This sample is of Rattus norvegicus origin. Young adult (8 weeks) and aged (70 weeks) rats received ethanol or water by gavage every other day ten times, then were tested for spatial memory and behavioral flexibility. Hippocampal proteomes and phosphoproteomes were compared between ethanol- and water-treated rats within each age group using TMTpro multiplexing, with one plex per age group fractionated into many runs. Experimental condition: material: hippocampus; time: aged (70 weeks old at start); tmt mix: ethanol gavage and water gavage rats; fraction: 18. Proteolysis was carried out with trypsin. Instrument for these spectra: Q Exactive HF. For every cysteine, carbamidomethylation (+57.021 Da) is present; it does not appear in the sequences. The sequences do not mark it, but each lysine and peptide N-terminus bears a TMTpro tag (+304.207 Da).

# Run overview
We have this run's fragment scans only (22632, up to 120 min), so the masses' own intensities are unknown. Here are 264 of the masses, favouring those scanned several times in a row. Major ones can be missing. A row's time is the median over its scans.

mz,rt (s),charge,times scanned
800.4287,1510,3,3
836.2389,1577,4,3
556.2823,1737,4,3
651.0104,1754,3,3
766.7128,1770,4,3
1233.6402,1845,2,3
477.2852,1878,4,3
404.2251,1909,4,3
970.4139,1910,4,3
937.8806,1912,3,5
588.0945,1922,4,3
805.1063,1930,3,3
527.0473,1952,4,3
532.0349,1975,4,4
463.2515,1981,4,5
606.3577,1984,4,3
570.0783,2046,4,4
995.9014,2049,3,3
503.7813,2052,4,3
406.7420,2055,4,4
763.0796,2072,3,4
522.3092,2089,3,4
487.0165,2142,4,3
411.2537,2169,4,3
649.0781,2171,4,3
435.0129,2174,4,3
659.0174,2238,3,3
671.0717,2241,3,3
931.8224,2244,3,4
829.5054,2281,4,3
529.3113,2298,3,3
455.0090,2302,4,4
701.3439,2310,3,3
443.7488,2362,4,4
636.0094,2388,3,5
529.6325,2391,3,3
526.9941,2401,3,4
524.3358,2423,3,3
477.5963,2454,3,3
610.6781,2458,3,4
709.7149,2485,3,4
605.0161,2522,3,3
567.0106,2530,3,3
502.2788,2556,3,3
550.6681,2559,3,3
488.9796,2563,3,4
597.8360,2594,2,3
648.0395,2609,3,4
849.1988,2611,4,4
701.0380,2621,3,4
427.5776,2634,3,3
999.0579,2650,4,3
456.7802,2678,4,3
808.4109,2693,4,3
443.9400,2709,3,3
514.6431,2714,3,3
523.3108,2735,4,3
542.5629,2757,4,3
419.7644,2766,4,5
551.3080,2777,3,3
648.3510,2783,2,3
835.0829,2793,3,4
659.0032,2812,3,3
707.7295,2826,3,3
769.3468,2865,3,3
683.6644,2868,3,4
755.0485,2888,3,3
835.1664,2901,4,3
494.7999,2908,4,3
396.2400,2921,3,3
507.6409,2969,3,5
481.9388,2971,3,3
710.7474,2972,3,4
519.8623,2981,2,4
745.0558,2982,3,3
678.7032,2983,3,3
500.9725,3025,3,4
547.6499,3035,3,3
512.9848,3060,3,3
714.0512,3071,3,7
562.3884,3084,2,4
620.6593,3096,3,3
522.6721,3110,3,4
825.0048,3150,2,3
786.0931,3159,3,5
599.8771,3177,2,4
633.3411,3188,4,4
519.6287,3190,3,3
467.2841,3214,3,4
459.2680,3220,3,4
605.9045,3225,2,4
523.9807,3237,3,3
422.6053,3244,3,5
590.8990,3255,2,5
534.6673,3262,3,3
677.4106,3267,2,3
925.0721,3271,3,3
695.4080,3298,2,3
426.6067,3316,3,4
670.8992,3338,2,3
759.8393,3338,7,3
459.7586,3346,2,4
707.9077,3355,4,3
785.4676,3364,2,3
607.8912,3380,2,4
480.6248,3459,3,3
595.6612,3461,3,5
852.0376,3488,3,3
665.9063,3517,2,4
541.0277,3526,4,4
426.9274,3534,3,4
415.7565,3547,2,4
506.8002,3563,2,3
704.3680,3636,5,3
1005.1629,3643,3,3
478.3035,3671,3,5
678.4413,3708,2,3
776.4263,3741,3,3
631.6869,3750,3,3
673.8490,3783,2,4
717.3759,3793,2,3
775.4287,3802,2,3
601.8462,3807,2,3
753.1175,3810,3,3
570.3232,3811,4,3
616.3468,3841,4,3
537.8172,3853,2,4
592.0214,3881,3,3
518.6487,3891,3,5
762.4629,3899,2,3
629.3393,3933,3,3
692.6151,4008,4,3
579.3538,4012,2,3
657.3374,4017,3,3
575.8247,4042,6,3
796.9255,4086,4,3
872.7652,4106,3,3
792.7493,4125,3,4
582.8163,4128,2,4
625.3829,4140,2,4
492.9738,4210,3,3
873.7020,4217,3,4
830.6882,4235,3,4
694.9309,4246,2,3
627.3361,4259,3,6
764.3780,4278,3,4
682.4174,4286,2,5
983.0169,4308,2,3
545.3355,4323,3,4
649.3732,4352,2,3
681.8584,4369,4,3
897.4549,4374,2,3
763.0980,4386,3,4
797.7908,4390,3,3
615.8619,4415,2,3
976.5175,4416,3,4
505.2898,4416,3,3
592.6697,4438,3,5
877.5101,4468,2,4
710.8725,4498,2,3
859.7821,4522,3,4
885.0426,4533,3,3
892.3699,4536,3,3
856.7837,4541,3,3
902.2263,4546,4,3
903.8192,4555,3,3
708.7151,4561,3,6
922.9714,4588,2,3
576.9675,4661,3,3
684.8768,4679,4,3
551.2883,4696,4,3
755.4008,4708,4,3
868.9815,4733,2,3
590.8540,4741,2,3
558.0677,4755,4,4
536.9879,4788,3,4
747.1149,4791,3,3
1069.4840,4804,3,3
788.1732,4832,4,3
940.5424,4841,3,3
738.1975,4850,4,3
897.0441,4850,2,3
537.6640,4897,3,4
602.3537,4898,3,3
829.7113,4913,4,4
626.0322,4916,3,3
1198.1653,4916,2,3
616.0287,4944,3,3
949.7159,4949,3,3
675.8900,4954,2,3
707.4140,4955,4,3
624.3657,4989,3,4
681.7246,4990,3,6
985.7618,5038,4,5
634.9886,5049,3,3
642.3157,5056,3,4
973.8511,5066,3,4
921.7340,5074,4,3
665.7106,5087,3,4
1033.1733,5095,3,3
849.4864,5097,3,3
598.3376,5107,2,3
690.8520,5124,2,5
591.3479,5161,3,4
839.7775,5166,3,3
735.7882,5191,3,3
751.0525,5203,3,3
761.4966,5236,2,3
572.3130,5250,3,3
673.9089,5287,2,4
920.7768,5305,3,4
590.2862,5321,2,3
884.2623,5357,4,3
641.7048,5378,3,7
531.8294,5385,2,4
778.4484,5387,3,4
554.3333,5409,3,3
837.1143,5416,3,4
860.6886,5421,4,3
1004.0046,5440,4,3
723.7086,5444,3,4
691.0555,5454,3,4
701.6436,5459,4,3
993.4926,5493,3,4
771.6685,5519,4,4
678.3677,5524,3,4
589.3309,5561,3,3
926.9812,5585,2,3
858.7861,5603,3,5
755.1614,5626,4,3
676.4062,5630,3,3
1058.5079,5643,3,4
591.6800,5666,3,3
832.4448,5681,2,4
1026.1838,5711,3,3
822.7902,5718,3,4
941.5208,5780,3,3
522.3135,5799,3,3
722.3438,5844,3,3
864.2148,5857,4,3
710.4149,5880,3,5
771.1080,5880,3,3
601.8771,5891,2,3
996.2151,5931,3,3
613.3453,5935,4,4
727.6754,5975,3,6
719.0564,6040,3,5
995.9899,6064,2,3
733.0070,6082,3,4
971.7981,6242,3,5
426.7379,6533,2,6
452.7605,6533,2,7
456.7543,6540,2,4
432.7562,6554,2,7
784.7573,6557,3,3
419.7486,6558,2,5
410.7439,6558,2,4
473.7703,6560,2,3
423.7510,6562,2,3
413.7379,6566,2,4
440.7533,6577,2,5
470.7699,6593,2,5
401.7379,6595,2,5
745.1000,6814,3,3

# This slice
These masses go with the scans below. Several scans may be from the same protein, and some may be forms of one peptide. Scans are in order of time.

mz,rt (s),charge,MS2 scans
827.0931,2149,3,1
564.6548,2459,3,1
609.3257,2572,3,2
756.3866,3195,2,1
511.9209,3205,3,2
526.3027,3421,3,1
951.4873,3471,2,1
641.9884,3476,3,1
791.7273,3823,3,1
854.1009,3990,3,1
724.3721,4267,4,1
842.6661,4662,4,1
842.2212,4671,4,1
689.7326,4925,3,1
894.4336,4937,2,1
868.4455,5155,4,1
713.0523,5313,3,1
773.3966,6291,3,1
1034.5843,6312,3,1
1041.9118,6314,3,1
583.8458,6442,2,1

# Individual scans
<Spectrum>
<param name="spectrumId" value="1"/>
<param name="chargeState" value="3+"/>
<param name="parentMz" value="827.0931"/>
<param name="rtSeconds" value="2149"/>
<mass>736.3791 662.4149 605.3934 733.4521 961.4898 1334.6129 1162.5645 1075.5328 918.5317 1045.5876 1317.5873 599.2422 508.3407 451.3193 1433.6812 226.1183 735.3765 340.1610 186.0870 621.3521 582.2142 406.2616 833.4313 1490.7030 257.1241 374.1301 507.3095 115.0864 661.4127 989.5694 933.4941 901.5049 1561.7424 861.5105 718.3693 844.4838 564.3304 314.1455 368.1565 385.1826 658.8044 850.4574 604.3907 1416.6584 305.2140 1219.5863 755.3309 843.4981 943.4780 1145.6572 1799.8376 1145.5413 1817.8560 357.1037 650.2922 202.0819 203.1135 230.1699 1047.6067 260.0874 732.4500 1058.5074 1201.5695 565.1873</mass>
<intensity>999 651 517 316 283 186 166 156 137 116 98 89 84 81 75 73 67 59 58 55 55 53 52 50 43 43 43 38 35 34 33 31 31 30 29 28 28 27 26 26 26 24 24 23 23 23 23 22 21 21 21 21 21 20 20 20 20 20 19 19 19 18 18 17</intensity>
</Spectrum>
Matches:
  TTGGDPQNSGDVGAGQAGPGK, 99%
Fragment annotation:
m/z 736.38: b5
m/z 662.41: y4
m/z 605.39: y3
m/z 733.45: y5
m/z 961.49: b7
m/z 1334.61: b11
m/z 1162.56: b9
m/z 1075.53: b8
m/z 918.53: y7
m/z 1317.59: b11-NH3
m/z 599.24: int(PQNSGD)
m/z 508.34: y2
m/z 451.32: y1
m/z 1433.68: b12
m/z 226.12: int(PQ)
m/z 340.16: int(PQN)
m/z 186.09: int(GQ)
m/z 621.35: b4
m/z 406.26: b1
m/z 833.43: b6
m/z 1490.70: b13
m/z 257.12: int(AGQ)
m/z 374.13: int(NSGD)
m/z 507.31: b2
m/z 989.57: y8
m/z 933.49: a7
m/z 901.50: y7-NH3
m/z 1561.74: b14
m/z 861.51: y6
m/z 718.37: b5-H2O
m/z 844.48: y6-NH3
m/z 564.33: b3
m/z 314.15: int(GAGQ)
m/z 1416.66: b12-NH3
m/z 305.21: cleaved tag
m/z 1219.59: b10
m/z 943.48: b7-H2O
m/z 1145.66: y10
m/z 1799.84: b17-H2O
m/z 1145.54: b9-NH3
m/z 1817.86: b17
m/z 202.08: int(NS)
m/z 260.09: int(SGD)
m/z 1058.51: b8-NH3
m/z 1201.57: b10-H2O

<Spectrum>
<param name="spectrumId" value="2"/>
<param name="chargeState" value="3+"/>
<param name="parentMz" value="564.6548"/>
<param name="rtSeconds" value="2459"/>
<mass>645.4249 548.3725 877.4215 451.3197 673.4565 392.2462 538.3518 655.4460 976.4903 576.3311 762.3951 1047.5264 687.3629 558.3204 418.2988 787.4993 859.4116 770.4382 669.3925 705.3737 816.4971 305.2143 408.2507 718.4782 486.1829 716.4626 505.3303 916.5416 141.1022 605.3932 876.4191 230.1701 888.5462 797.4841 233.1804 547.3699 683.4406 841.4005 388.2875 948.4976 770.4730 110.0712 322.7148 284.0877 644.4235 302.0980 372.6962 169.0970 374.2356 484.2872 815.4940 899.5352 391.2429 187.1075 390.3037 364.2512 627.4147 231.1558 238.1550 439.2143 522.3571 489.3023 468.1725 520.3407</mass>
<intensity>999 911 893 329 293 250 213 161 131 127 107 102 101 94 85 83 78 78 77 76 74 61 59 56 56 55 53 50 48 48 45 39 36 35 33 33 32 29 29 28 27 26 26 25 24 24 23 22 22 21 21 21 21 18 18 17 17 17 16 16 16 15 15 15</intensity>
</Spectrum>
Matches:
  SPSEGDVAPPK, 99%
Fragment annotation:
m/z 645.42: y3
m/z 548.37: y2
m/z 877.42: b6
m/z 451.32: y1
m/z 392.25: b1
m/z 976.49: b7
m/z 576.33: b3
m/z 762.40: b5
m/z 1047.53: b8
m/z 687.36: b4-H2O
m/z 558.32: b3-H2O
m/z 859.41: b6-H2O
m/z 705.37: b4
m/z 305.21: cleaved tag
m/z 486.18: int(PSEGD)
m/z 716.46: y4
m/z 141.10: int(AP-CO)
m/z 948.50: a7
m/z 284.09: int(EGD-H2O)
m/z 302.10: int(EGD)
m/z 169.10: int(AP)
m/z 364.25: a1
m/z 627.41: y3-H2O
m/z 489.30: b2

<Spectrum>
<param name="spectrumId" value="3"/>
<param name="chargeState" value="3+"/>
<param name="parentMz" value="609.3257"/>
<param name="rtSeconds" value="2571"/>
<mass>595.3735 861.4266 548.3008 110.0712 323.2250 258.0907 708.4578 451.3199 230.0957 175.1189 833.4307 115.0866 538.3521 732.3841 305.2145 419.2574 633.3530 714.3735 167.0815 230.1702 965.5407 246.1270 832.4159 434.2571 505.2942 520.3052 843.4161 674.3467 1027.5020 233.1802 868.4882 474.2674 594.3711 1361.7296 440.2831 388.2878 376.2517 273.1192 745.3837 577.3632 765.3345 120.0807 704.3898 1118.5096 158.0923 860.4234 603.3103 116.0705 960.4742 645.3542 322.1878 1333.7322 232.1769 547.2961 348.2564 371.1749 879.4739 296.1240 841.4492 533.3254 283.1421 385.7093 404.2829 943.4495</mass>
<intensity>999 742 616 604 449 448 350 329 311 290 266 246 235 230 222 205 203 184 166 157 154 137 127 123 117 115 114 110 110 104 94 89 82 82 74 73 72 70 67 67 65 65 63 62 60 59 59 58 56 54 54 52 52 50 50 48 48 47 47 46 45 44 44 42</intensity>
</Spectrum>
Matches:
  NEPSEPCIGSK, 99%
Fragment annotation:
m/z 595.37: y3
m/z 861.43: b5
m/z 548.30: b2
m/z 258.09: int(PC)
m/z 708.46: y4
m/z 451.32: y1
m/z 230.10: int(PC-CO)
m/z 833.43: a5
m/z 538.35: y2
m/z 732.38: b4
m/z 305.21: cleaved tag
m/z 419.26: b1
m/z 714.37: b4-H2O
m/z 965.54: y6
m/z 520.31: a2
m/z 843.42: b5-H2O
m/z 868.49: y5
m/z 474.27: y6-H2O²⁺
m/z 577.36: y3-H2O
m/z 704.39: a4
m/z 1118.51: b7
m/z 645.35: b3
m/z 371.17: int(PCI)

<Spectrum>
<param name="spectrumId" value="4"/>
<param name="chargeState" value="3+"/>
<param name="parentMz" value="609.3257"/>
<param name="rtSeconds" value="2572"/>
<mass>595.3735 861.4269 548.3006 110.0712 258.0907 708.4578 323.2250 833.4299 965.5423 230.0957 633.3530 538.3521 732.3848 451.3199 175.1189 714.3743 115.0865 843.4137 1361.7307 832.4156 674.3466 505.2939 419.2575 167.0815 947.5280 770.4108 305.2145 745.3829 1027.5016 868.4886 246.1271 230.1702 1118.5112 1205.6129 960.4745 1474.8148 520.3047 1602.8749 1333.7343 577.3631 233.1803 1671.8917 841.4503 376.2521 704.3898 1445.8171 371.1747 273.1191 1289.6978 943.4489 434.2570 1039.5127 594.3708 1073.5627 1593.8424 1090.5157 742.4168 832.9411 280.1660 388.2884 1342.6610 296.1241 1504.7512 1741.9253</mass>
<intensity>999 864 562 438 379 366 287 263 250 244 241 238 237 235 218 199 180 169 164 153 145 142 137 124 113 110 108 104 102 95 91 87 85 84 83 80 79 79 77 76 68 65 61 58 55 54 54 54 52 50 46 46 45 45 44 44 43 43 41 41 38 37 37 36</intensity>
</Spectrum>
Same precursor as scan 3 and at about the same time. Shared peaks include that scan's b5, b7, y1, y2, y3, y4, y5 and y6.
Matches:
  NEPSEPCIGSK, 99%
Fragment annotation:
m/z 595.37: y3
m/z 861.43: b5
m/z 548.30: b2
m/z 258.09: int(PC)
m/z 708.46: y4
m/z 833.43: a5
m/z 965.54: y6
m/z 230.10: int(PC-CO)
m/z 538.35: y2
m/z 732.38: b4
m/z 451.32: y1
m/z 714.37: b4-H2O
m/z 843.41: b5-H2O
m/z 419.26: b1
m/z 947.53: y6-H2O
m/z 305.21: cleaved tag
m/z 868.49: y5
m/z 1118.51: b7
m/z 520.30: a2
m/z 577.36: y3-H2O
m/z 704.39: a4
m/z 371.17: int(PCI)
m/z 1090.52: a7

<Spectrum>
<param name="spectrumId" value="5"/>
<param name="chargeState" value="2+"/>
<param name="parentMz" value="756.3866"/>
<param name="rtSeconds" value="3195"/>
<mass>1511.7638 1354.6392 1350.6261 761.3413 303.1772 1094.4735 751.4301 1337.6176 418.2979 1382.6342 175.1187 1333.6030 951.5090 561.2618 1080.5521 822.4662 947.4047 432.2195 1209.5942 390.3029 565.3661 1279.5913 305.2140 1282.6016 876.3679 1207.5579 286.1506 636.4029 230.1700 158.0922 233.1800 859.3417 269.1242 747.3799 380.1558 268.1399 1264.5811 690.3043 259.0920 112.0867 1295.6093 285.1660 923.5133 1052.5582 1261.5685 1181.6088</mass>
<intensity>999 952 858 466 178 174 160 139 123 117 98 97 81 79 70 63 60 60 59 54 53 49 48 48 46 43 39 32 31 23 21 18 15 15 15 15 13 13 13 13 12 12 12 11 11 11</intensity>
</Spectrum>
Matches:
  LFADAEEEQR, 99%
Fragment annotation:
m/z 1511.76: parent
m/z 761.34: y6
m/z 303.18: y2
m/z 1094.47: y9
m/z 751.43: b4
m/z 418.30: b1
m/z 175.12: y1
m/z 951.51: b6
m/z 561.26: y4
m/z 1080.55: b7
m/z 822.47: b5
m/z 947.40: y8
m/z 432.22: y3
m/z 1209.59: b8
m/z 390.30: a1
m/z 565.37: b2
m/z 305.21: cleaved tag
m/z 876.37: y7
m/z 286.15: y2-NH3
m/z 636.40: b3
m/z 158.09: y1-NH3
m/z 859.34: y7-NH3
m/z 747.38: parent-H2O²⁺
m/z 690.30: y5
m/z 112.09: immonium R-NH3
m/z 285.17: y2-H2O
m/z 923.51: a6
m/z 1052.56: a7

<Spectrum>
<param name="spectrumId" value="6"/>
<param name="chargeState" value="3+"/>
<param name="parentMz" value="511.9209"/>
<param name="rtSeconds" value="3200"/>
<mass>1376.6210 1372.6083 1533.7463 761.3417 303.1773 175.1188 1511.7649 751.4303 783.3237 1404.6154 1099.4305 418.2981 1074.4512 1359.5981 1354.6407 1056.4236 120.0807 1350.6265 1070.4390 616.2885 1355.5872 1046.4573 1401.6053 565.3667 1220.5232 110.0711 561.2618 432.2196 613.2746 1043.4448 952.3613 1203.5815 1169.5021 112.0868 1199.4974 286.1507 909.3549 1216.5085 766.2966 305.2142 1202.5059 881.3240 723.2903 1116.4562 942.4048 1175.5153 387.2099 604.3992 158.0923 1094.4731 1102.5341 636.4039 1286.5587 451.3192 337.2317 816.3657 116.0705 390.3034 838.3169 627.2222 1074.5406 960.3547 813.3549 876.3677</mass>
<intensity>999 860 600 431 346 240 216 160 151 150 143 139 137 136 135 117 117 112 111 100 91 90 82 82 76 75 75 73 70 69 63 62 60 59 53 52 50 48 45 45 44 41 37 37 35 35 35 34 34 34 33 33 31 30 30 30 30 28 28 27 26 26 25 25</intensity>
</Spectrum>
Compared with scan 5, this peptide measures about 21.98 Da heavier. Recurring here: scan 5's b1, b2, b3, b4, y1, y2, y3 and y4. Moved by the same mass: that scan's b7 to 1102.53, y6 to 783.32, y9 to 1116.46.
Matches:
  LFADAEEEQR + a sodium ion in place of a proton (+21.982 Da) (site open), 90%
Fragment annotation:
m/z 1533.75: parent
m/z 303.18: y2
m/z 175.12: y1
m/z 751.43: b4
m/z 783.32: y6
m/z 1099.43: y9-NH3
m/z 418.30: b1
m/z 120.08: immonium F
m/z 565.37: b2
m/z 561.26: y4
m/z 432.22: y3
m/z 952.36: y8-NH3
m/z 112.09: immonium R-NH3
m/z 286.15: y2-NH3
m/z 766.30: y6-NH3
m/z 305.21: cleaved tag
m/z 881.32: y7-NH3
m/z 1116.46: y9
m/z 158.09: y1-NH3
m/z 1102.53: b7
m/z 636.40: b3
m/z 390.30: a1
m/z 1074.54: a7

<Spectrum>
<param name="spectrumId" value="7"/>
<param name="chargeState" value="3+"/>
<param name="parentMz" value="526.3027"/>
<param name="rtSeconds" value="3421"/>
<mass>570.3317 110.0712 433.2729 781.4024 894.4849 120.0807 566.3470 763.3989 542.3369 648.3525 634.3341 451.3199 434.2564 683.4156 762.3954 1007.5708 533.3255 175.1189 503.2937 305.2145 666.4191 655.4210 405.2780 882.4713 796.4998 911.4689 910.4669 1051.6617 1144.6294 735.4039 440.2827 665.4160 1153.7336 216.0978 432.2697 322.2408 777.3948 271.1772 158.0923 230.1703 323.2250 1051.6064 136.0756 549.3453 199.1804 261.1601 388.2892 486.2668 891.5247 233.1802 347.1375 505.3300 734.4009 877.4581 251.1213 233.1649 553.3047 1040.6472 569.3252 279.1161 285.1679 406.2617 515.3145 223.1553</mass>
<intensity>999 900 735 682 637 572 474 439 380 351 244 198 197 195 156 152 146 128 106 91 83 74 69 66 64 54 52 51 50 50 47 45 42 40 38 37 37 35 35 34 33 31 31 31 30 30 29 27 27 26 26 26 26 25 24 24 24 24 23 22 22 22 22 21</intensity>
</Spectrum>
Matches:
  QHLLFMSQIR, 99%
Fragment annotation:
m/z 570.33: b2
m/z 110.07: immonium H
m/z 433.27: b1
m/z 781.40: y6
m/z 894.48: y7
m/z 120.08: immonium F
m/z 763.40: y6-H2O
m/z 542.34: a2
m/z 634.33: y5
m/z 683.42: b3
m/z 1007.57: y8
m/z 175.12: y1
m/z 503.29: y4
m/z 305.21: cleaved tag
m/z 655.42: a3
m/z 405.28: a1
m/z 796.50: b4
m/z 1144.63: y9
m/z 216.10: int(SQ)
m/z 271.18: y2-NH3
m/z 158.09: y1-NH3
m/z 261.16: int(LF)
m/z 486.27: y4-NH3
m/z 347.14: int(MSQ)
m/z 877.46: y7-NH3
m/z 251.12: int(FM-CO)
m/z 233.16: int(LF-CO)
m/z 553.30: b2-NH3
m/z 279.12: int(FM)

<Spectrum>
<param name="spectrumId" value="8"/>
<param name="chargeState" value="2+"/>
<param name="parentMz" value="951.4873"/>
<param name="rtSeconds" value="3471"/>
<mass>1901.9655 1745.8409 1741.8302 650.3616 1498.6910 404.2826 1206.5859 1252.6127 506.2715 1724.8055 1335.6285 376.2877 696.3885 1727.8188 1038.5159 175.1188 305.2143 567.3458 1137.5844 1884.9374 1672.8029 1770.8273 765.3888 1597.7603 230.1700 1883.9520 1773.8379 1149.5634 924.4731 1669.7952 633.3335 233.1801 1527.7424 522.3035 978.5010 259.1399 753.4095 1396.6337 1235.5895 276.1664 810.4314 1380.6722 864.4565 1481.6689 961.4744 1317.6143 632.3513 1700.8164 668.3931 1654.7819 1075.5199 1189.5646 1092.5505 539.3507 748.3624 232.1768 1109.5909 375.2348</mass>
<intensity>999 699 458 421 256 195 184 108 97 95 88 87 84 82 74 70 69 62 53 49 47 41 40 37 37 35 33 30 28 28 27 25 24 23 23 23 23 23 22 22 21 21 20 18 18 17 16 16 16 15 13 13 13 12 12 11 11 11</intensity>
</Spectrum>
Matches:
  VYEGGNNVDQFVTR, 99%
Fragment annotation:
m/z 1901.97: parent
m/z 650.36: y5
m/z 1498.69: y13
m/z 404.28: b1
m/z 1206.59: y11
m/z 1252.61: b9
m/z 1335.63: y12
m/z 376.29: a1
m/z 696.39: b3
m/z 1038.52: b7
m/z 175.12: y1
m/z 305.21: cleaved tag
m/z 567.35: b2
m/z 1137.58: b8
m/z 765.39: y6
m/z 1149.56: y10
m/z 924.47: b6
m/z 633.33: y5-NH3
m/z 1527.74: b11
m/z 522.30: y4
m/z 978.50: y8
m/z 259.14: y2-NH3
m/z 753.41: b4
m/z 1235.59: b9-NH3
m/z 276.17: y2
m/z 810.43: b5
m/z 1380.67: b10
m/z 864.46: y7
m/z 1481.67: y13-NH3
m/z 961.47: y8-NH3
m/z 1317.61: y12-H2O
m/z 632.35: y5-H2O
m/z 668.39: a3
m/z 1075.52: y9-NH3
m/z 1189.56: y11-NH3
m/z 1092.55: y9
m/z 539.35: a2
m/z 748.36: y6-NH3
m/z 1109.59: a8
m/z 375.23: y3

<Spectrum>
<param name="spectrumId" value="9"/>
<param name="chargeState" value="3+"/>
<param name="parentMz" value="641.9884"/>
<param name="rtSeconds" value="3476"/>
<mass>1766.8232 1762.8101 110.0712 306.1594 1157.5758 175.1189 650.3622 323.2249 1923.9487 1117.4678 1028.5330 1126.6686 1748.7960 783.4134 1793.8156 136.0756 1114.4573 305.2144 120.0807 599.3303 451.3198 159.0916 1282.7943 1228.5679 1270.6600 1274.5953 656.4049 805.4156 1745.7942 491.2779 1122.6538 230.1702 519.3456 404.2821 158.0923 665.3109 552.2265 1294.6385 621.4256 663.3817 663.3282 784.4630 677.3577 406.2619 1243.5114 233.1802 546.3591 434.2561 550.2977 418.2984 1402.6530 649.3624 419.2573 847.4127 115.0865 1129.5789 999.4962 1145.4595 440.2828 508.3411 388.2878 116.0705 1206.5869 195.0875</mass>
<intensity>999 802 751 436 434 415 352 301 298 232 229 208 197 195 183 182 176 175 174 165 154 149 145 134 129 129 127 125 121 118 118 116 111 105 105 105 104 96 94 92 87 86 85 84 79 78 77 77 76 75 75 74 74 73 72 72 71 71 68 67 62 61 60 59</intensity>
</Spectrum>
Matches:
  VYEGGNNVDQFVTR, carrying a sodium ion in place of a proton (+21.982 Da) at an undetermined site, 40%
  none of these, 60%
Fragment annotation:
m/z 175.12: y1
m/z 650.36: y5
m/z 1923.95: parent
m/z 136.08: immonium Y
m/z 305.21: cleaved tag
m/z 120.08: immonium F
m/z 1274.60: b9
m/z 404.28: b1
m/z 158.09: y1-NH3
m/z 1402.65: b10
m/z 1206.59: y11

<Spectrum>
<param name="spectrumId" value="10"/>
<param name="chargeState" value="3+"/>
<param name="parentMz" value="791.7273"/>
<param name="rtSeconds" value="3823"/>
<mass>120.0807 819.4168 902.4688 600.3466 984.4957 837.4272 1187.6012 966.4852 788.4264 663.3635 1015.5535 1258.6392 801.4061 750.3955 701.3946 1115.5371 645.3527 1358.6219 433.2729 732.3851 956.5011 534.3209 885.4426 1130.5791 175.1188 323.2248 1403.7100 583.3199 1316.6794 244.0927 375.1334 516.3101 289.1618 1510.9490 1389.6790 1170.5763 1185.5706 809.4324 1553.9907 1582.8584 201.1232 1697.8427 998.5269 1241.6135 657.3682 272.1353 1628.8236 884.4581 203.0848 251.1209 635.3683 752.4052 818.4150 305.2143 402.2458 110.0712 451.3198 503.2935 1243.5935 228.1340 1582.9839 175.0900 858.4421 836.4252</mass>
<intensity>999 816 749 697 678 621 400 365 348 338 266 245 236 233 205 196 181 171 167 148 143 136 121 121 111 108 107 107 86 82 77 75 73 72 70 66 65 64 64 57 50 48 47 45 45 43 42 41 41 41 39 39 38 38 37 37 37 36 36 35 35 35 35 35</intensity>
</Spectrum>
Matches:
  QTESSFMAGDINSTPTLNR, 99%
Fragment annotation:
m/z 120.08: immonium F
m/z 819.42: b5-H2O
m/z 902.47: y8
m/z 600.35: y5
m/z 984.50: b6
m/z 837.43: b5
m/z 1187.60: y11
m/z 966.49: b6-H2O
m/z 788.43: y7
m/z 663.36: b3
m/z 1015.55: y9
m/z 1258.64: y12
m/z 750.40: b4
m/z 701.39: y6
m/z 1115.54: b7
m/z 645.35: b3-H2O
m/z 1358.62: b10
m/z 433.27: b1
m/z 732.39: b4-H2O
m/z 956.50: a6
m/z 534.32: b2
m/z 885.44: y8-NH3
m/z 1130.58: y10
m/z 175.12: y1
m/z 583.32: y5-NH3
m/z 244.09: int(AGD)
m/z 375.13: int(MAGD)
m/z 516.31: b2-H2O
m/z 289.16: y2
m/z 1389.68: y13
m/z 1170.58: y11-NH3
m/z 809.43: a5
m/z 998.53: y9-NH3
m/z 1241.61: y12-NH3
m/z 272.14: y2-NH3
m/z 884.46: y8-H2O
m/z 203.08: int(MA)
m/z 635.37: a3
m/z 305.21: cleaved tag
m/z 402.25: y3
m/z 503.29: y4
m/z 1243.59: b9
m/z 228.13: int(IN)
m/z 175.09: int(MA-CO)

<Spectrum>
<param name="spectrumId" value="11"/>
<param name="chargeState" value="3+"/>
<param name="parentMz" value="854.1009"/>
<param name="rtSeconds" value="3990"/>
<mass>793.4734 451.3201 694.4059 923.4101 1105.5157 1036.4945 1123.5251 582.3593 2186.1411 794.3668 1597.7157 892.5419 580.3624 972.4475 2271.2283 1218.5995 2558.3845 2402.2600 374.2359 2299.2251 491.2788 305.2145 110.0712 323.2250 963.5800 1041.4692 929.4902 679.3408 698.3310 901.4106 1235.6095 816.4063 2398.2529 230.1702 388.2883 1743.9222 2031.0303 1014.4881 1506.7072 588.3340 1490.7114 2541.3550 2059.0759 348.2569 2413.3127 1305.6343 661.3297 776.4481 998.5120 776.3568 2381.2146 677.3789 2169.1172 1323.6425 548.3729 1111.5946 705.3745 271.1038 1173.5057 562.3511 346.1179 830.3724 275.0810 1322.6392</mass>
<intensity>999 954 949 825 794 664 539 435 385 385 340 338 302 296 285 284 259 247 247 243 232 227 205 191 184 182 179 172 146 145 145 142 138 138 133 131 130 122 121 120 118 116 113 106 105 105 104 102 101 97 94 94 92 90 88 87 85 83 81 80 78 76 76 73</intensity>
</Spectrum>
Matches:
  CP[+15.9949]TDELSLSNCAVVNEK, 75%
  none of these, 25%
Fragment annotation:
m/z 793.47: y4
m/z 451.32: y1
m/z 694.41: y3
m/z 923.41: b5
m/z 1105.52: b7-H2O
m/z 1036.49: b6
m/z 1123.53: b7
m/z 794.37: b4
m/z 1597.72: b11
m/z 892.54: y5
m/z 580.36: y2
m/z 1218.60: b8-H2O
m/z 305.21: cleaved tag
m/z 963.58: y6
m/z 679.34: b3
m/z 1305.63: b9-H2O
m/z 661.33: b3-H2O
m/z 776.45: y4-NH3
m/z 776.36: b4-H2O
m/z 677.38: y3-NH3
m/z 1323.64: b9
m/z 562.35: y2-H2O
m/z 346.12: int(NCA)
m/z 275.08: int(NC)

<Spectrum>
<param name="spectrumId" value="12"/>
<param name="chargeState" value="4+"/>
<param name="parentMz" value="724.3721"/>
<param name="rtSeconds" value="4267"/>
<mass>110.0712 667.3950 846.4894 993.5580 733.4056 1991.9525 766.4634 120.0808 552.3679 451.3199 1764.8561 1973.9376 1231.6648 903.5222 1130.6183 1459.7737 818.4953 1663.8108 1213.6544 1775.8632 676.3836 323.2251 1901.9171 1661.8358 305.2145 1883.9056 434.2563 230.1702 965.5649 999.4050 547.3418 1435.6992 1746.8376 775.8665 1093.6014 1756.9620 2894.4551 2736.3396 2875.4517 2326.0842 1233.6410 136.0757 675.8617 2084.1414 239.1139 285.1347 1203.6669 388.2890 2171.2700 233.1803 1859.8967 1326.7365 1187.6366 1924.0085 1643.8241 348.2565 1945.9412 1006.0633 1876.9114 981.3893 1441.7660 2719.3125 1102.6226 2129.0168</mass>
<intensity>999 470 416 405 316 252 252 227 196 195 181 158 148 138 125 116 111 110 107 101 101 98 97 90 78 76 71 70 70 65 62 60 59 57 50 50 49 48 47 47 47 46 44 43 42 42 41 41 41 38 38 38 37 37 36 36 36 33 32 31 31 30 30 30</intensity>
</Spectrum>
Matches:
  ELEGLFHTIDSDNTN[+0.9840]HVDTK, 75%
  ELEGLFHTIDSDN[+0.9840]TNHVDTK, 25%
These differ only in where the modification sits.
Fragment annotation for the first candidate:
m/z 110.07: immonium H
m/z 667.40: y3
m/z 846.49: b5
m/z 993.56: b6
m/z 733.41: b4
m/z 1991.95: b15
m/z 766.46: y4
m/z 120.08: immonium F
m/z 552.37: y2
m/z 451.32: y1
m/z 1764.86: y13
m/z 1973.94: b15-H2O
m/z 1231.66: b8
m/z 903.52: y5
m/z 1130.62: b7
m/z 1459.77: b10
m/z 818.50: a5
m/z 1663.81: y12
m/z 1213.65: b8-H2O
m/z 1775.86: b13
m/z 676.38: b3
m/z 1901.92: y14
m/z 1661.84: b12
m/z 305.21: cleaved tag
m/z 1883.91: y14-H2O
m/z 434.26: b1
m/z 965.56: a6
m/z 547.34: b2
m/z 1435.70: y10
m/z 1746.84: y13-H2O
m/z 775.87: y11²⁺
m/z 2894.46: parent
m/z 2326.08: b18-NH3
m/z 1233.64: y8
m/z 239.11: int(HT)
m/z 285.13: int(FH)
m/z 1203.67: a8
m/z 1859.90: b14-NH3
m/z 1326.74: b9-H2O
m/z 1643.82: b12-H2O
m/z 1876.91: b14
m/z 1441.77: b10-H2O
m/z 1102.62: a7
m/z 2129.02: b16

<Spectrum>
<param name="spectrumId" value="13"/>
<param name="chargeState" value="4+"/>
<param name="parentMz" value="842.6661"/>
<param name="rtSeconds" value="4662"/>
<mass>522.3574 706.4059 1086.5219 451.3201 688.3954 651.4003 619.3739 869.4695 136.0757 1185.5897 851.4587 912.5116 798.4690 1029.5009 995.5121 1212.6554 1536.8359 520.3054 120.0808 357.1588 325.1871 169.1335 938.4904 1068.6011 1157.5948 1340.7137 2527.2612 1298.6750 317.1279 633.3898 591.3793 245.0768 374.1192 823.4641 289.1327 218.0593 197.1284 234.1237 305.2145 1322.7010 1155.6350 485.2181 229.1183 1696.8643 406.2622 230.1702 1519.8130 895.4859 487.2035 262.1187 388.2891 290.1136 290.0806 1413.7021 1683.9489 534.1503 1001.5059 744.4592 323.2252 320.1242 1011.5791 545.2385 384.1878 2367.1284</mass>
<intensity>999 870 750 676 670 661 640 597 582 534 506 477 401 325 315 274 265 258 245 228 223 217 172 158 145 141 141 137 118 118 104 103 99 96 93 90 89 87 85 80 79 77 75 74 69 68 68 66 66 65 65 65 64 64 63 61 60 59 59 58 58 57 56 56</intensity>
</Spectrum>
Matches:
  TNVSYCGVLDEECPVQGSGVNFEAK, 99%
Fragment annotation:
m/z 522.36: y2
m/z 706.41: b4
m/z 1086.52: b7
m/z 451.32: y1
m/z 688.40: b4-H2O
m/z 651.40: y3
m/z 619.37: b3
m/z 869.47: b5
m/z 136.08: immonium Y
m/z 1185.59: b8
m/z 851.46: b5-H2O
m/z 912.51: y5
m/z 798.47: y4
m/z 1029.50: b6
m/z 1212.66: y9
m/z 1536.84: y12
m/z 520.31: b2
m/z 120.08: immonium F
m/z 357.16: int(CPV)
m/z 325.19: int(PVQ)
m/z 169.13: int(PV-CO)
m/z 1068.60: y7
m/z 1157.59: a8
m/z 1340.71: y10
m/z 1298.68: b9
m/z 317.13: int(CGV)
m/z 633.39: y3-H2O
m/z 591.38: a3
m/z 245.08: int(DE)
m/z 374.12: int(DEE)
m/z 218.06: int(CG)
m/z 197.13: int(PV)
m/z 234.12: int(NF-CO)
m/z 305.21: cleaved tag
m/z 1322.70: y10-H2O
m/z 1155.64: y8
m/z 485.22: int(CPVQ)
m/z 229.12: int(LD)
m/z 1696.86: y13
m/z 406.26: b1
m/z 1519.81: y12-NH3
m/z 895.49: y5-NH3
m/z 487.20: int(LDEE)
m/z 262.12: int(NF)
m/z 290.08: int(EC)
m/z 1413.70: b10
m/z 534.15: int(DEEC)
m/z 1001.51: a6
m/z 1011.58: y6

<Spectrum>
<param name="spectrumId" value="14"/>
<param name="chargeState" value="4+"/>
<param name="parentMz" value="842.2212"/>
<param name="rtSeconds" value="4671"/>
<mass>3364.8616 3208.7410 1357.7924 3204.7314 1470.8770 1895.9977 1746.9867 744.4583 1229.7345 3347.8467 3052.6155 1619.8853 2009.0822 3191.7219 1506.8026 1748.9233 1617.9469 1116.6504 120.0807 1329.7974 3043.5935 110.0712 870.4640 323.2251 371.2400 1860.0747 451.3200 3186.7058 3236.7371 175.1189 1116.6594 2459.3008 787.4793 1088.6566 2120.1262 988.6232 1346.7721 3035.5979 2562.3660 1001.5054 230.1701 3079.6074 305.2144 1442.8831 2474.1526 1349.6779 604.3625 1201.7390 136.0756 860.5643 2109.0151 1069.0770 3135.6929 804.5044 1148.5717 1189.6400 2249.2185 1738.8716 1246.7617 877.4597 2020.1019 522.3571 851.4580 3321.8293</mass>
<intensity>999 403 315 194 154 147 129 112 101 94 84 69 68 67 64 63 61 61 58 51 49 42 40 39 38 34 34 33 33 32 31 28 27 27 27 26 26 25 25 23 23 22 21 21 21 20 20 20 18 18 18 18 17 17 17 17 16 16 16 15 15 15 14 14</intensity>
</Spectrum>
Matches:
  FRPVPGSALQIFELCTQEQGKPVR, 99%
Fragment annotation:
m/z 1357.79: b10
m/z 1470.88: b11
m/z 1896.00: y13
m/z 1746.99: b13
m/z 1229.73: b9
m/z 1619.89: y11
m/z 2009.08: y14
m/z 1506.80: y10
m/z 1748.92: y12
m/z 1617.95: b12
m/z 1116.65: b8
m/z 120.08: immonium F
m/z 1329.80: a10
m/z 371.24: y3
m/z 1860.07: b14
m/z 175.12: y1
m/z 787.48: b4-NH3
m/z 1088.66: a8
m/z 2120.13: y15-NH3
m/z 988.62: y6
m/z 1346.77: y9
m/z 2562.37: y20
m/z 305.21: cleaved tag
m/z 1442.88: a11
m/z 1201.74: a9
m/z 860.56: y5
m/z 1069.08: y15²⁺
m/z 804.50: b4
m/z 1189.64: b18²⁺
m/z 2249.22: b17
m/z 2020.10: b15

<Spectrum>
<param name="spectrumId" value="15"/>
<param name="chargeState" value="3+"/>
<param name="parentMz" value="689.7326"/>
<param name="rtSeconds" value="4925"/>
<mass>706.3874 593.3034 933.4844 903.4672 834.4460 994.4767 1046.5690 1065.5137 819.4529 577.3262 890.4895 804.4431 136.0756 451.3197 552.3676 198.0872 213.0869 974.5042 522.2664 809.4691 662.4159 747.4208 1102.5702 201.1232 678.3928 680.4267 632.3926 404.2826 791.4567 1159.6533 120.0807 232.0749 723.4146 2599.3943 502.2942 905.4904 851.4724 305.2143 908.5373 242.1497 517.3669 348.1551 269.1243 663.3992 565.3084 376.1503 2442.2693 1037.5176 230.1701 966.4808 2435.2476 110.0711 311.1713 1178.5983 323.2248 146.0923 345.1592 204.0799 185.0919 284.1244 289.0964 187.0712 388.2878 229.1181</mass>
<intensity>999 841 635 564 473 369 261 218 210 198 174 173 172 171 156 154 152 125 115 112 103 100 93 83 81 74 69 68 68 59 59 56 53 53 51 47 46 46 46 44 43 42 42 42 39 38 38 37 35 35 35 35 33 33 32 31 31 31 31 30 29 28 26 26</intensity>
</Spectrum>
Matches:
  VLDDGELLVQ[+0.9840]QTK, 99%
Fragment annotation:
m/z 933.48: b6
m/z 1046.57: b7
m/z 804.44: b5
m/z 451.32: y1
m/z 552.37: y2
m/z 809.47: y4
m/z 662.42: y3-H2O
m/z 747.42: b4
m/z 680.43: y3
m/z 632.39: b3
m/z 404.28: b1
m/z 791.46: y4-H2O
m/z 1159.65: b8
m/z 905.49: a6
m/z 305.21: cleaved tag
m/z 908.54: y5
m/z 517.37: b2
m/z 663.40: y3-NH3

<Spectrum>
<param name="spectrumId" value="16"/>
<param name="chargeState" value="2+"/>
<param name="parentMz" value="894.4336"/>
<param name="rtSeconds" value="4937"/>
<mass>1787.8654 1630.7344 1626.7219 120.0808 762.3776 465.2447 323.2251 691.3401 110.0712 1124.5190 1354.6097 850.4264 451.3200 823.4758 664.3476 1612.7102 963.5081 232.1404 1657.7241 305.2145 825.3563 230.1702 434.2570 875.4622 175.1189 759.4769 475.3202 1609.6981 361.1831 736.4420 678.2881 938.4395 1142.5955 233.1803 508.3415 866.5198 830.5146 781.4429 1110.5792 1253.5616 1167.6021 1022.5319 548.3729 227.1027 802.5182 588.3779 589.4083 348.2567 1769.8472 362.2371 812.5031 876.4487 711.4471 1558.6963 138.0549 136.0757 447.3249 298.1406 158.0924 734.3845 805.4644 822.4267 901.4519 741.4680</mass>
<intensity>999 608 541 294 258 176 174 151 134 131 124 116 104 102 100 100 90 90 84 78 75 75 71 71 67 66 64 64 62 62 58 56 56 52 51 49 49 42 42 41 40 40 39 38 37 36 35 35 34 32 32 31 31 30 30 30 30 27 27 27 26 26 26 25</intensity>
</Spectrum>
Matches:
  ETEWLFGMEEGR, 99%
Fragment annotation:
m/z 1787.87: parent
m/z 120.08: immonium F
m/z 1124.52: y9
m/z 1354.61: y11
m/z 850.43: b4
m/z 664.35: b3
m/z 963.51: b5
m/z 232.14: y2
m/z 305.21: cleaved tag
m/z 825.36: y7
m/z 434.26: b1
m/z 175.12: y1
m/z 361.18: y3
m/z 678.29: y6
m/z 938.44: y8
m/z 1110.58: b6
m/z 1253.56: y10
m/z 1167.60: b7
m/z 158.09: y1-NH3
m/z 822.43: a4

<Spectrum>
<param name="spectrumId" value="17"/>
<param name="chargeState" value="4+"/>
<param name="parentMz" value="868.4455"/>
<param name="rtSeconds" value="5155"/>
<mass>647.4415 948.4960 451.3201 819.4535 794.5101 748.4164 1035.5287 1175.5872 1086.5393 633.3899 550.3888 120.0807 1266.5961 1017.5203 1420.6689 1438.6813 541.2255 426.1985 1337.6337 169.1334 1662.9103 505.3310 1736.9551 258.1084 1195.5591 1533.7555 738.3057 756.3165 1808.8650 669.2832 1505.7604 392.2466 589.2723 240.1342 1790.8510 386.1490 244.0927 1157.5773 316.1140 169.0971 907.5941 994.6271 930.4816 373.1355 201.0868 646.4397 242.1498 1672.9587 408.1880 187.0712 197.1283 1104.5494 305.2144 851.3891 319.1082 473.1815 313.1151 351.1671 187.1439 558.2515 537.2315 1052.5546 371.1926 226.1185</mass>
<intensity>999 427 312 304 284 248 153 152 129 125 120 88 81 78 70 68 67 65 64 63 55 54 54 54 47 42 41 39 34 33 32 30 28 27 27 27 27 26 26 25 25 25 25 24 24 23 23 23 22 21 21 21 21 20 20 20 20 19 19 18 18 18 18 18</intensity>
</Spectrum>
Matches:
  SLQDAESCAATLQEPAAGEDQSLFPVK, 99%
Fragment annotation:
m/z 647.44: y3
m/z 948.50: b6
m/z 451.32: y1
m/z 819.45: b5
m/z 794.51: y4
m/z 748.42: b4
m/z 1035.53: b7
m/z 633.39: b3
m/z 550.39: y2
m/z 120.08: immonium F
m/z 1266.60: b9
m/z 1017.52: b7-H2O
m/z 1420.67: b11-H2O
m/z 1438.68: b11
m/z 541.23: int(PAAGED)
m/z 426.20: int(QEPA)
m/z 1337.63: b10
m/z 169.13: int(PV-CO)
m/z 1662.91: y13
m/z 505.33: b2
m/z 258.11: int(QE)
m/z 1195.56: b8
m/z 1533.76: b12-H2O
m/z 1808.87: b14
m/z 392.25: b1
m/z 240.13: int(PAA)
m/z 1790.85: b14-H2O
m/z 244.09: int(QD)
m/z 316.11: int(DAE)
m/z 169.10: int(PA)
m/z 907.59: y5
m/z 994.63: y6
m/z 930.48: b6-H2O
m/z 373.14: int(EDQ)
m/z 201.09: int(AE)
m/z 242.15: int(LQ)
m/z 187.07: int(DA)
m/z 197.13: int(PV)
m/z 305.21: cleaved tag
m/z 319.11: int(SCA)
m/z 371.19: int(LQE)

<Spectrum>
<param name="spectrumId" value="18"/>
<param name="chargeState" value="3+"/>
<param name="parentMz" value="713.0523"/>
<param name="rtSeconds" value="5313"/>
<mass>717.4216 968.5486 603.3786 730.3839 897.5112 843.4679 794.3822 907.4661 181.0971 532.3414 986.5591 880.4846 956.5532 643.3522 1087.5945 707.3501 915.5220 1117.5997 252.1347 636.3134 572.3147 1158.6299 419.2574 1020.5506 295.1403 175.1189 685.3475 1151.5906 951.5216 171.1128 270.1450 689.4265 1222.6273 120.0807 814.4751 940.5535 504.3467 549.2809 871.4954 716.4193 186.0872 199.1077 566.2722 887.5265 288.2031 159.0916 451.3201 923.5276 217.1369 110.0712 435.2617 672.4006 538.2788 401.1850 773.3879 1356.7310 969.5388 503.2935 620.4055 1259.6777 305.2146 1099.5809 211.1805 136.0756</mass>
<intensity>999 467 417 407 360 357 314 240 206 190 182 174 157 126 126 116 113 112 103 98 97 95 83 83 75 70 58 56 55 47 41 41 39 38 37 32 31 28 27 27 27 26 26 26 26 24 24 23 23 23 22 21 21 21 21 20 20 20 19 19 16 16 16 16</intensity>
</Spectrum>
Matches:
  NIANPTAMLLSASNM[+15.9949]LR, 99%
Fragment annotation:
m/z 717.42: b4
m/z 968.55: b7-H2O
m/z 603.38: b3
m/z 730.38: y7-CH4SO
m/z 897.51: b6-H2O
m/z 843.47: y8-CH4SO
m/z 794.38: y7
m/z 907.47: y8
m/z 181.10: int(PT-H2O)
m/z 532.34: b2
m/z 986.56: b7
m/z 956.55: y9-CH4SO
m/z 643.35: y6-CH4SO
m/z 1087.59: y10-CH4SO
m/z 707.35: y6
m/z 915.52: b6
m/z 1117.60: b8
m/z 252.13: int(PTA-H2O)
m/z 636.31: y5
m/z 572.31: y5-CH4SO
m/z 1158.63: y11-CH4SO
m/z 419.26: b1
m/z 1020.55: y9
m/z 175.12: y1
m/z 1151.59: y10
m/z 171.11: int(PT-CO)
m/z 270.15: int(PTA)
m/z 689.43: a4
m/z 1222.63: y11
m/z 814.48: b5
m/z 504.35: a2
m/z 549.28: y4
m/z 186.09: int(AN)
m/z 199.11: int(PT)
m/z 887.53: a6
m/z 288.20: y2
m/z 401.19: int(PTAM)
m/z 1356.73: y13-CH4SO
m/z 969.54: b7-NH3
m/z 1259.68: y12-CH4SO
m/z 305.21: cleaved tag
m/z 1099.58: b8-H2O

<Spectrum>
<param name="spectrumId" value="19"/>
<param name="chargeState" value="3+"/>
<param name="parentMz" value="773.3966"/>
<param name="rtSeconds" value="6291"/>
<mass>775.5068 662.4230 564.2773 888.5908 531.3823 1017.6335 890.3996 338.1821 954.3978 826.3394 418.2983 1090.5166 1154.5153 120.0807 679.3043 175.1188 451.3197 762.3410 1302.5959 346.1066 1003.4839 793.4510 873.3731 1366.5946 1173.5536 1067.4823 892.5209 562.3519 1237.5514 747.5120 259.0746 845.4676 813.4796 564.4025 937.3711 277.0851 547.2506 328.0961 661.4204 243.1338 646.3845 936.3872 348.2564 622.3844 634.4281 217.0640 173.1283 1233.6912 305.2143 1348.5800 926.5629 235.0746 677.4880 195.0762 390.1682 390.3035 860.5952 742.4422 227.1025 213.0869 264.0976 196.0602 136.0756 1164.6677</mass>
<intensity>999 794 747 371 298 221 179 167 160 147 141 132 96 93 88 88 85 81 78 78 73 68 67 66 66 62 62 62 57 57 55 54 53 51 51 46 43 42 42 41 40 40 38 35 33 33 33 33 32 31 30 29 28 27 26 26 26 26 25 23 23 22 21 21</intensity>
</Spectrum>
Matches:
  LLMLIEM[+15.9949]SLQM[+15.9949]DPEYR, 99%
Fragment annotation:
m/z 775.51: b4
m/z 662.42: b3
m/z 564.28: y4
m/z 888.59: b5
m/z 531.38: b2
m/z 1017.63: b6
m/z 890.40: y7-CH4SO
m/z 338.18: y2
m/z 954.40: y7
m/z 826.34: y6
m/z 418.30: b1
m/z 1090.52: y9-CH4SO
m/z 1154.52: y9
m/z 679.30: y5
m/z 175.12: y1
m/z 762.34: y6-CH4SO
m/z 1003.48: y8-CH4SO
m/z 1366.59: y11-CH4SO
m/z 1067.48: y8
m/z 1237.55: y10-CH4SO
m/z 747.51: a4
m/z 259.07: int(EM[+15.9949]-H2O)
m/z 937.37: y7-NH3
m/z 277.09: int(EM[+15.9949])
m/z 547.25: y4-NH3
m/z 243.13: int(IE)
m/z 936.39: y7-H2O
m/z 634.43: a3
m/z 217.06: int(M[+15.9949]S-H2O)
m/z 1233.69: b8-H2O
m/z 305.21: cleaved tag
m/z 235.07: int(M[+15.9949]S)
m/z 390.17: int(IEM[+15.9949])
m/z 390.30: a1
m/z 860.60: a5
m/z 227.10: int(PE)
m/z 213.09: int(DP)
m/z 136.08: immonium Y
m/z 1164.67: b7

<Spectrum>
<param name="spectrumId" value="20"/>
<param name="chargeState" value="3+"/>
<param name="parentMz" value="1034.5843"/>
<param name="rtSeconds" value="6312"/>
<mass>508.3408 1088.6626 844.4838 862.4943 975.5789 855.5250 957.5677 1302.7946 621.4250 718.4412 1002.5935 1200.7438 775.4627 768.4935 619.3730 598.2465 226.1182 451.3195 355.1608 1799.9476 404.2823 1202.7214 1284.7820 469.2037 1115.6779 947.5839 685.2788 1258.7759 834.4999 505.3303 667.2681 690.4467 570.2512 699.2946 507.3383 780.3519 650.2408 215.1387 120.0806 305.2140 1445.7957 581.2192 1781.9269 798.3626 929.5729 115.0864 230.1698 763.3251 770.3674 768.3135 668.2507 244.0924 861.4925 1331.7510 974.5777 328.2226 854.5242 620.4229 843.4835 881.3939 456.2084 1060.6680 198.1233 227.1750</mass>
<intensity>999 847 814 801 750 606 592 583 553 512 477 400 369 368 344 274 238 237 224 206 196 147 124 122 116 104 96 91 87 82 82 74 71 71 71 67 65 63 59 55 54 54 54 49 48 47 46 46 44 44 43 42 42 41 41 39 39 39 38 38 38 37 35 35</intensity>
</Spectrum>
Matches:
  VTNVGSLLLTPQENESLFSFLGK, 99%
Fragment annotation:
m/z 508.34: y2
m/z 1088.66: b8
m/z 844.48: b6-H2O
m/z 862.49: b6
m/z 975.58: b7
m/z 855.53: y5
m/z 957.57: b7-H2O
m/z 1302.79: b10
m/z 621.43: y3
m/z 718.44: b4
m/z 1002.59: y6
m/z 775.46: b5
m/z 768.49: y4
m/z 619.37: b3
m/z 598.25: int(PQENE)
m/z 226.12: int(PQ)
m/z 451.32: y1
m/z 355.16: int(PQE)
m/z 1799.95: y13
m/z 404.28: b1
m/z 1284.78: b10-H2O
m/z 469.20: int(PQEN)
m/z 1115.68: y7
m/z 947.58: a7
m/z 685.28: int(PQENES)
m/z 834.50: a6
m/z 505.33: b2
m/z 690.45: a4
m/z 215.14: int(LT)
m/z 120.08: immonium F
m/z 305.21: cleaved tag
m/z 1445.80: y10
m/z 1781.93: y13-H2O
m/z 244.09: int(EN)
m/z 1331.75: y9
m/z 328.22: int(LLT)
m/z 456.21: int(TPQE)
m/z 1060.67: a8
m/z 198.12: int(PQ-CO)
m/z 227.18: int(LL)

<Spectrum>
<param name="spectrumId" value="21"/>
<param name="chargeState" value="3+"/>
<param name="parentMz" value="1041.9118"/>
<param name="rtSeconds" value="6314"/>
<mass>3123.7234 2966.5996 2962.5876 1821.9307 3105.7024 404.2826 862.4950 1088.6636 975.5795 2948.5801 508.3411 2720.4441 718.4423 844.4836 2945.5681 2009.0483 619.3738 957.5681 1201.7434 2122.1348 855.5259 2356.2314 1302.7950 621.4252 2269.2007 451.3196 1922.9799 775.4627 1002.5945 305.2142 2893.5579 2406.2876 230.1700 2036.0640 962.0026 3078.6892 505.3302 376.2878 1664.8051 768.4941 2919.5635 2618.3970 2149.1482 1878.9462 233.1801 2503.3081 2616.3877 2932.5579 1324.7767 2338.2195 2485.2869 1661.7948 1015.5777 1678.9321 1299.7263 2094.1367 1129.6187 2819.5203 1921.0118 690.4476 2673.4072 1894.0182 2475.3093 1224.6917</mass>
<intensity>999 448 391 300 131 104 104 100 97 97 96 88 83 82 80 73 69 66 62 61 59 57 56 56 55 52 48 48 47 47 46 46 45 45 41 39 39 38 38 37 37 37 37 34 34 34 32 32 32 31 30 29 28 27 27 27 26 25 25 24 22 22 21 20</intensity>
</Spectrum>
Against scan 20, this peptide measures about 21.98 Da heavier. Recurring here: scan 20's b8, b10, y1, y2, y3, y4, y5 and y6. Shifted by that mass: scan 20's y13 to 1821.93.
Matches:
  VTNVGSLLLTPQENESLFSFLGK with a sodium ion in place of a proton (+21.982 Da) (unlocalised), 90%
Fragment annotation:
m/z 3123.72: parent
m/z 1821.93: y13
m/z 404.28: b1
m/z 862.50: b6
m/z 1088.66: b8
m/z 975.58: b7
m/z 508.34: y2
m/z 2720.44: y22
m/z 718.44: b4
m/z 844.48: b6-H2O
m/z 2009.05: b16
m/z 619.37: b3
m/z 957.57: b7-H2O
m/z 1201.74: b9
m/z 2122.13: b17
m/z 855.53: y5
m/z 2356.23: b19
m/z 1302.80: b10
m/z 621.43: y3
m/z 2269.20: b18
m/z 451.32: y1
m/z 1922.98: y14
m/z 775.46: b5
m/z 1002.59: y6
m/z 305.21: cleaved tag
m/z 2406.29: y19
m/z 2036.06: y15
m/z 962.00: y14²⁺
m/z 505.33: b2
m/z 376.29: a1
m/z 768.49: y4
m/z 2149.15: y16
m/z 2503.31: b20
m/z 2616.39: b21
m/z 2338.22: b19-H2O
m/z 2485.29: b20-H2O
m/z 1678.93: b13
m/z 2094.14: a17
m/z 690.45: a4
m/z 2673.41: b22
m/z 2475.31: a20

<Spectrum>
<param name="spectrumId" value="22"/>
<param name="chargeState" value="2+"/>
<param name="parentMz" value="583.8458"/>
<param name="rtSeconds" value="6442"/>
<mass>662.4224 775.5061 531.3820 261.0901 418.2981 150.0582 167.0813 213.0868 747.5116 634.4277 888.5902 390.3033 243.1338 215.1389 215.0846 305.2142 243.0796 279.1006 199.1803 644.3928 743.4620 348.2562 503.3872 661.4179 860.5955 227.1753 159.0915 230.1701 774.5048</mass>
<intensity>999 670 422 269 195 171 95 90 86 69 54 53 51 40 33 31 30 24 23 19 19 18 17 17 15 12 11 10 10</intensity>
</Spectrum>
Compared with scan 19, the neutral mass is about 1151.49 Da lighter. Recurring here: that scan's b1, b2, b3, b4 and b5.
Matches:
  LLMLIEM, 99%
Fragment annotation:
m/z 662.42: b3
m/z 775.51: b4
m/z 531.38: b2
m/z 261.09: y2-H2O
m/z 418.30: b1
m/z 150.06: y1
m/z 747.51: a4
m/z 634.43: a3
m/z 888.59: b5
m/z 390.30: a1
m/z 243.13: int(IE)
m/z 215.14: int(IE-CO)
m/z 305.21: cleaved tag
m/z 279.10: y2
m/z 199.18: int(LI-CO)
m/z 503.39: a2
m/z 860.60: a5
m/z 227.18: int(LI)

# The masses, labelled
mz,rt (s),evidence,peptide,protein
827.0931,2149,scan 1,TTGGDPQNSGDVGAGQAGPGK,Cracdl
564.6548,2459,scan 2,SPSEGDVAPPK,Cracdl
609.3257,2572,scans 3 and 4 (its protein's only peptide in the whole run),NEPSEPCIGSK,Nrbf2 (rests on one peptide)
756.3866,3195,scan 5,LFADAEEEQR,Nsf
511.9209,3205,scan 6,"LFADAEEEQR, carrying a sodium ion in place of a proton (+21.982 Da) at an undetermined site",Nsf
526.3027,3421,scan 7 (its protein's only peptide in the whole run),QHLLFMSQIR,Klc2 (rests on one peptide)
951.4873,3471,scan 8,VYEGGNNVDQFVTR,Necab2
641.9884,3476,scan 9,VYEGGNNVDQFVTR with a sodium ion in place of a proton (+21.982 Da); the site is not settled (only a guess),"Necab2, if the peptide is right"
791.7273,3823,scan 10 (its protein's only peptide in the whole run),QTESSFMAGDINSTPTLNR,Adgrl1 (rests on one peptide)
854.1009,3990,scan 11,CP[+15.9949]TDELSLSNCAVVNEK (uncertain),"Nsf, if the peptide is right"
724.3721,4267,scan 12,ELEGLFHTIDSDNTN[+0.9840]HVDTK (site uncertain),Necab2
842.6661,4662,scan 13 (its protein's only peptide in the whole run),TNVSYCGVLDEECPVQGSGVNFEAK,Cacnb3 (rests on one peptide)
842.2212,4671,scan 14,FRPVPGSALQIFELCTQEQGKPVR,Mettl13
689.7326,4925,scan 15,VLDDGELLVQ[+0.9840]QTK,Nsf
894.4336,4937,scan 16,ETEWLFGMEEGR,Mettl13
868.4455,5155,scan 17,SLQDAESCAATLQEPAAGEDQSLFPVK,Cracdl
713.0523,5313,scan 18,NIANPTAMLLSASNM[+15.9949]LR,Idh3B
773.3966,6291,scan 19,LLMLIEM[+15.9949]SLQM[+15.9949]DPEYR,Nsf
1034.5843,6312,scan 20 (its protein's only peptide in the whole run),VTNVGSLLLTPQENESLFSFLGK,Wasl (rests on one peptide)
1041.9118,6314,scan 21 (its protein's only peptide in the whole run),VTNVGSLLLTPQENESLFSFLGK with a sodium ion in place of a proton (+21.982 Da); the site is not settled,Wasl (rests on one peptide)
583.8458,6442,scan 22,LLMLIEM,Nsf

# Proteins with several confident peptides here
- Scans 1, 2 and 17: 3 peptides of CRACD like (Cracdl, A0A8I6AQQ3). These scans cover residues 513-523 and 830-877 of its 1160 residues.
- Scans 5, 6, 15, 19 and 22: 4 peptides of Vesicle-fusing ATPase (Nsf, Q9QUL6). These scans cover residues 305-314, 517-529 and 710-725 of its 744 residues. Scan 11 may belong here too.
- Scans 8 and 12: 2 peptides of N-terminal EF-hand calcium-binding protein 2 (Necab2, F1LQY6). These scans cover residues 101-120 and 157-170 of its 389 residues. Scan 9 may belong here too.
- Scans 14 and 16: 2 peptides of eEF1A lysine and N-terminal methyltransferase (Mettl13, A0A8I5ZV13). These scans cover residues 212-235 and 311-322 of its 705 residues.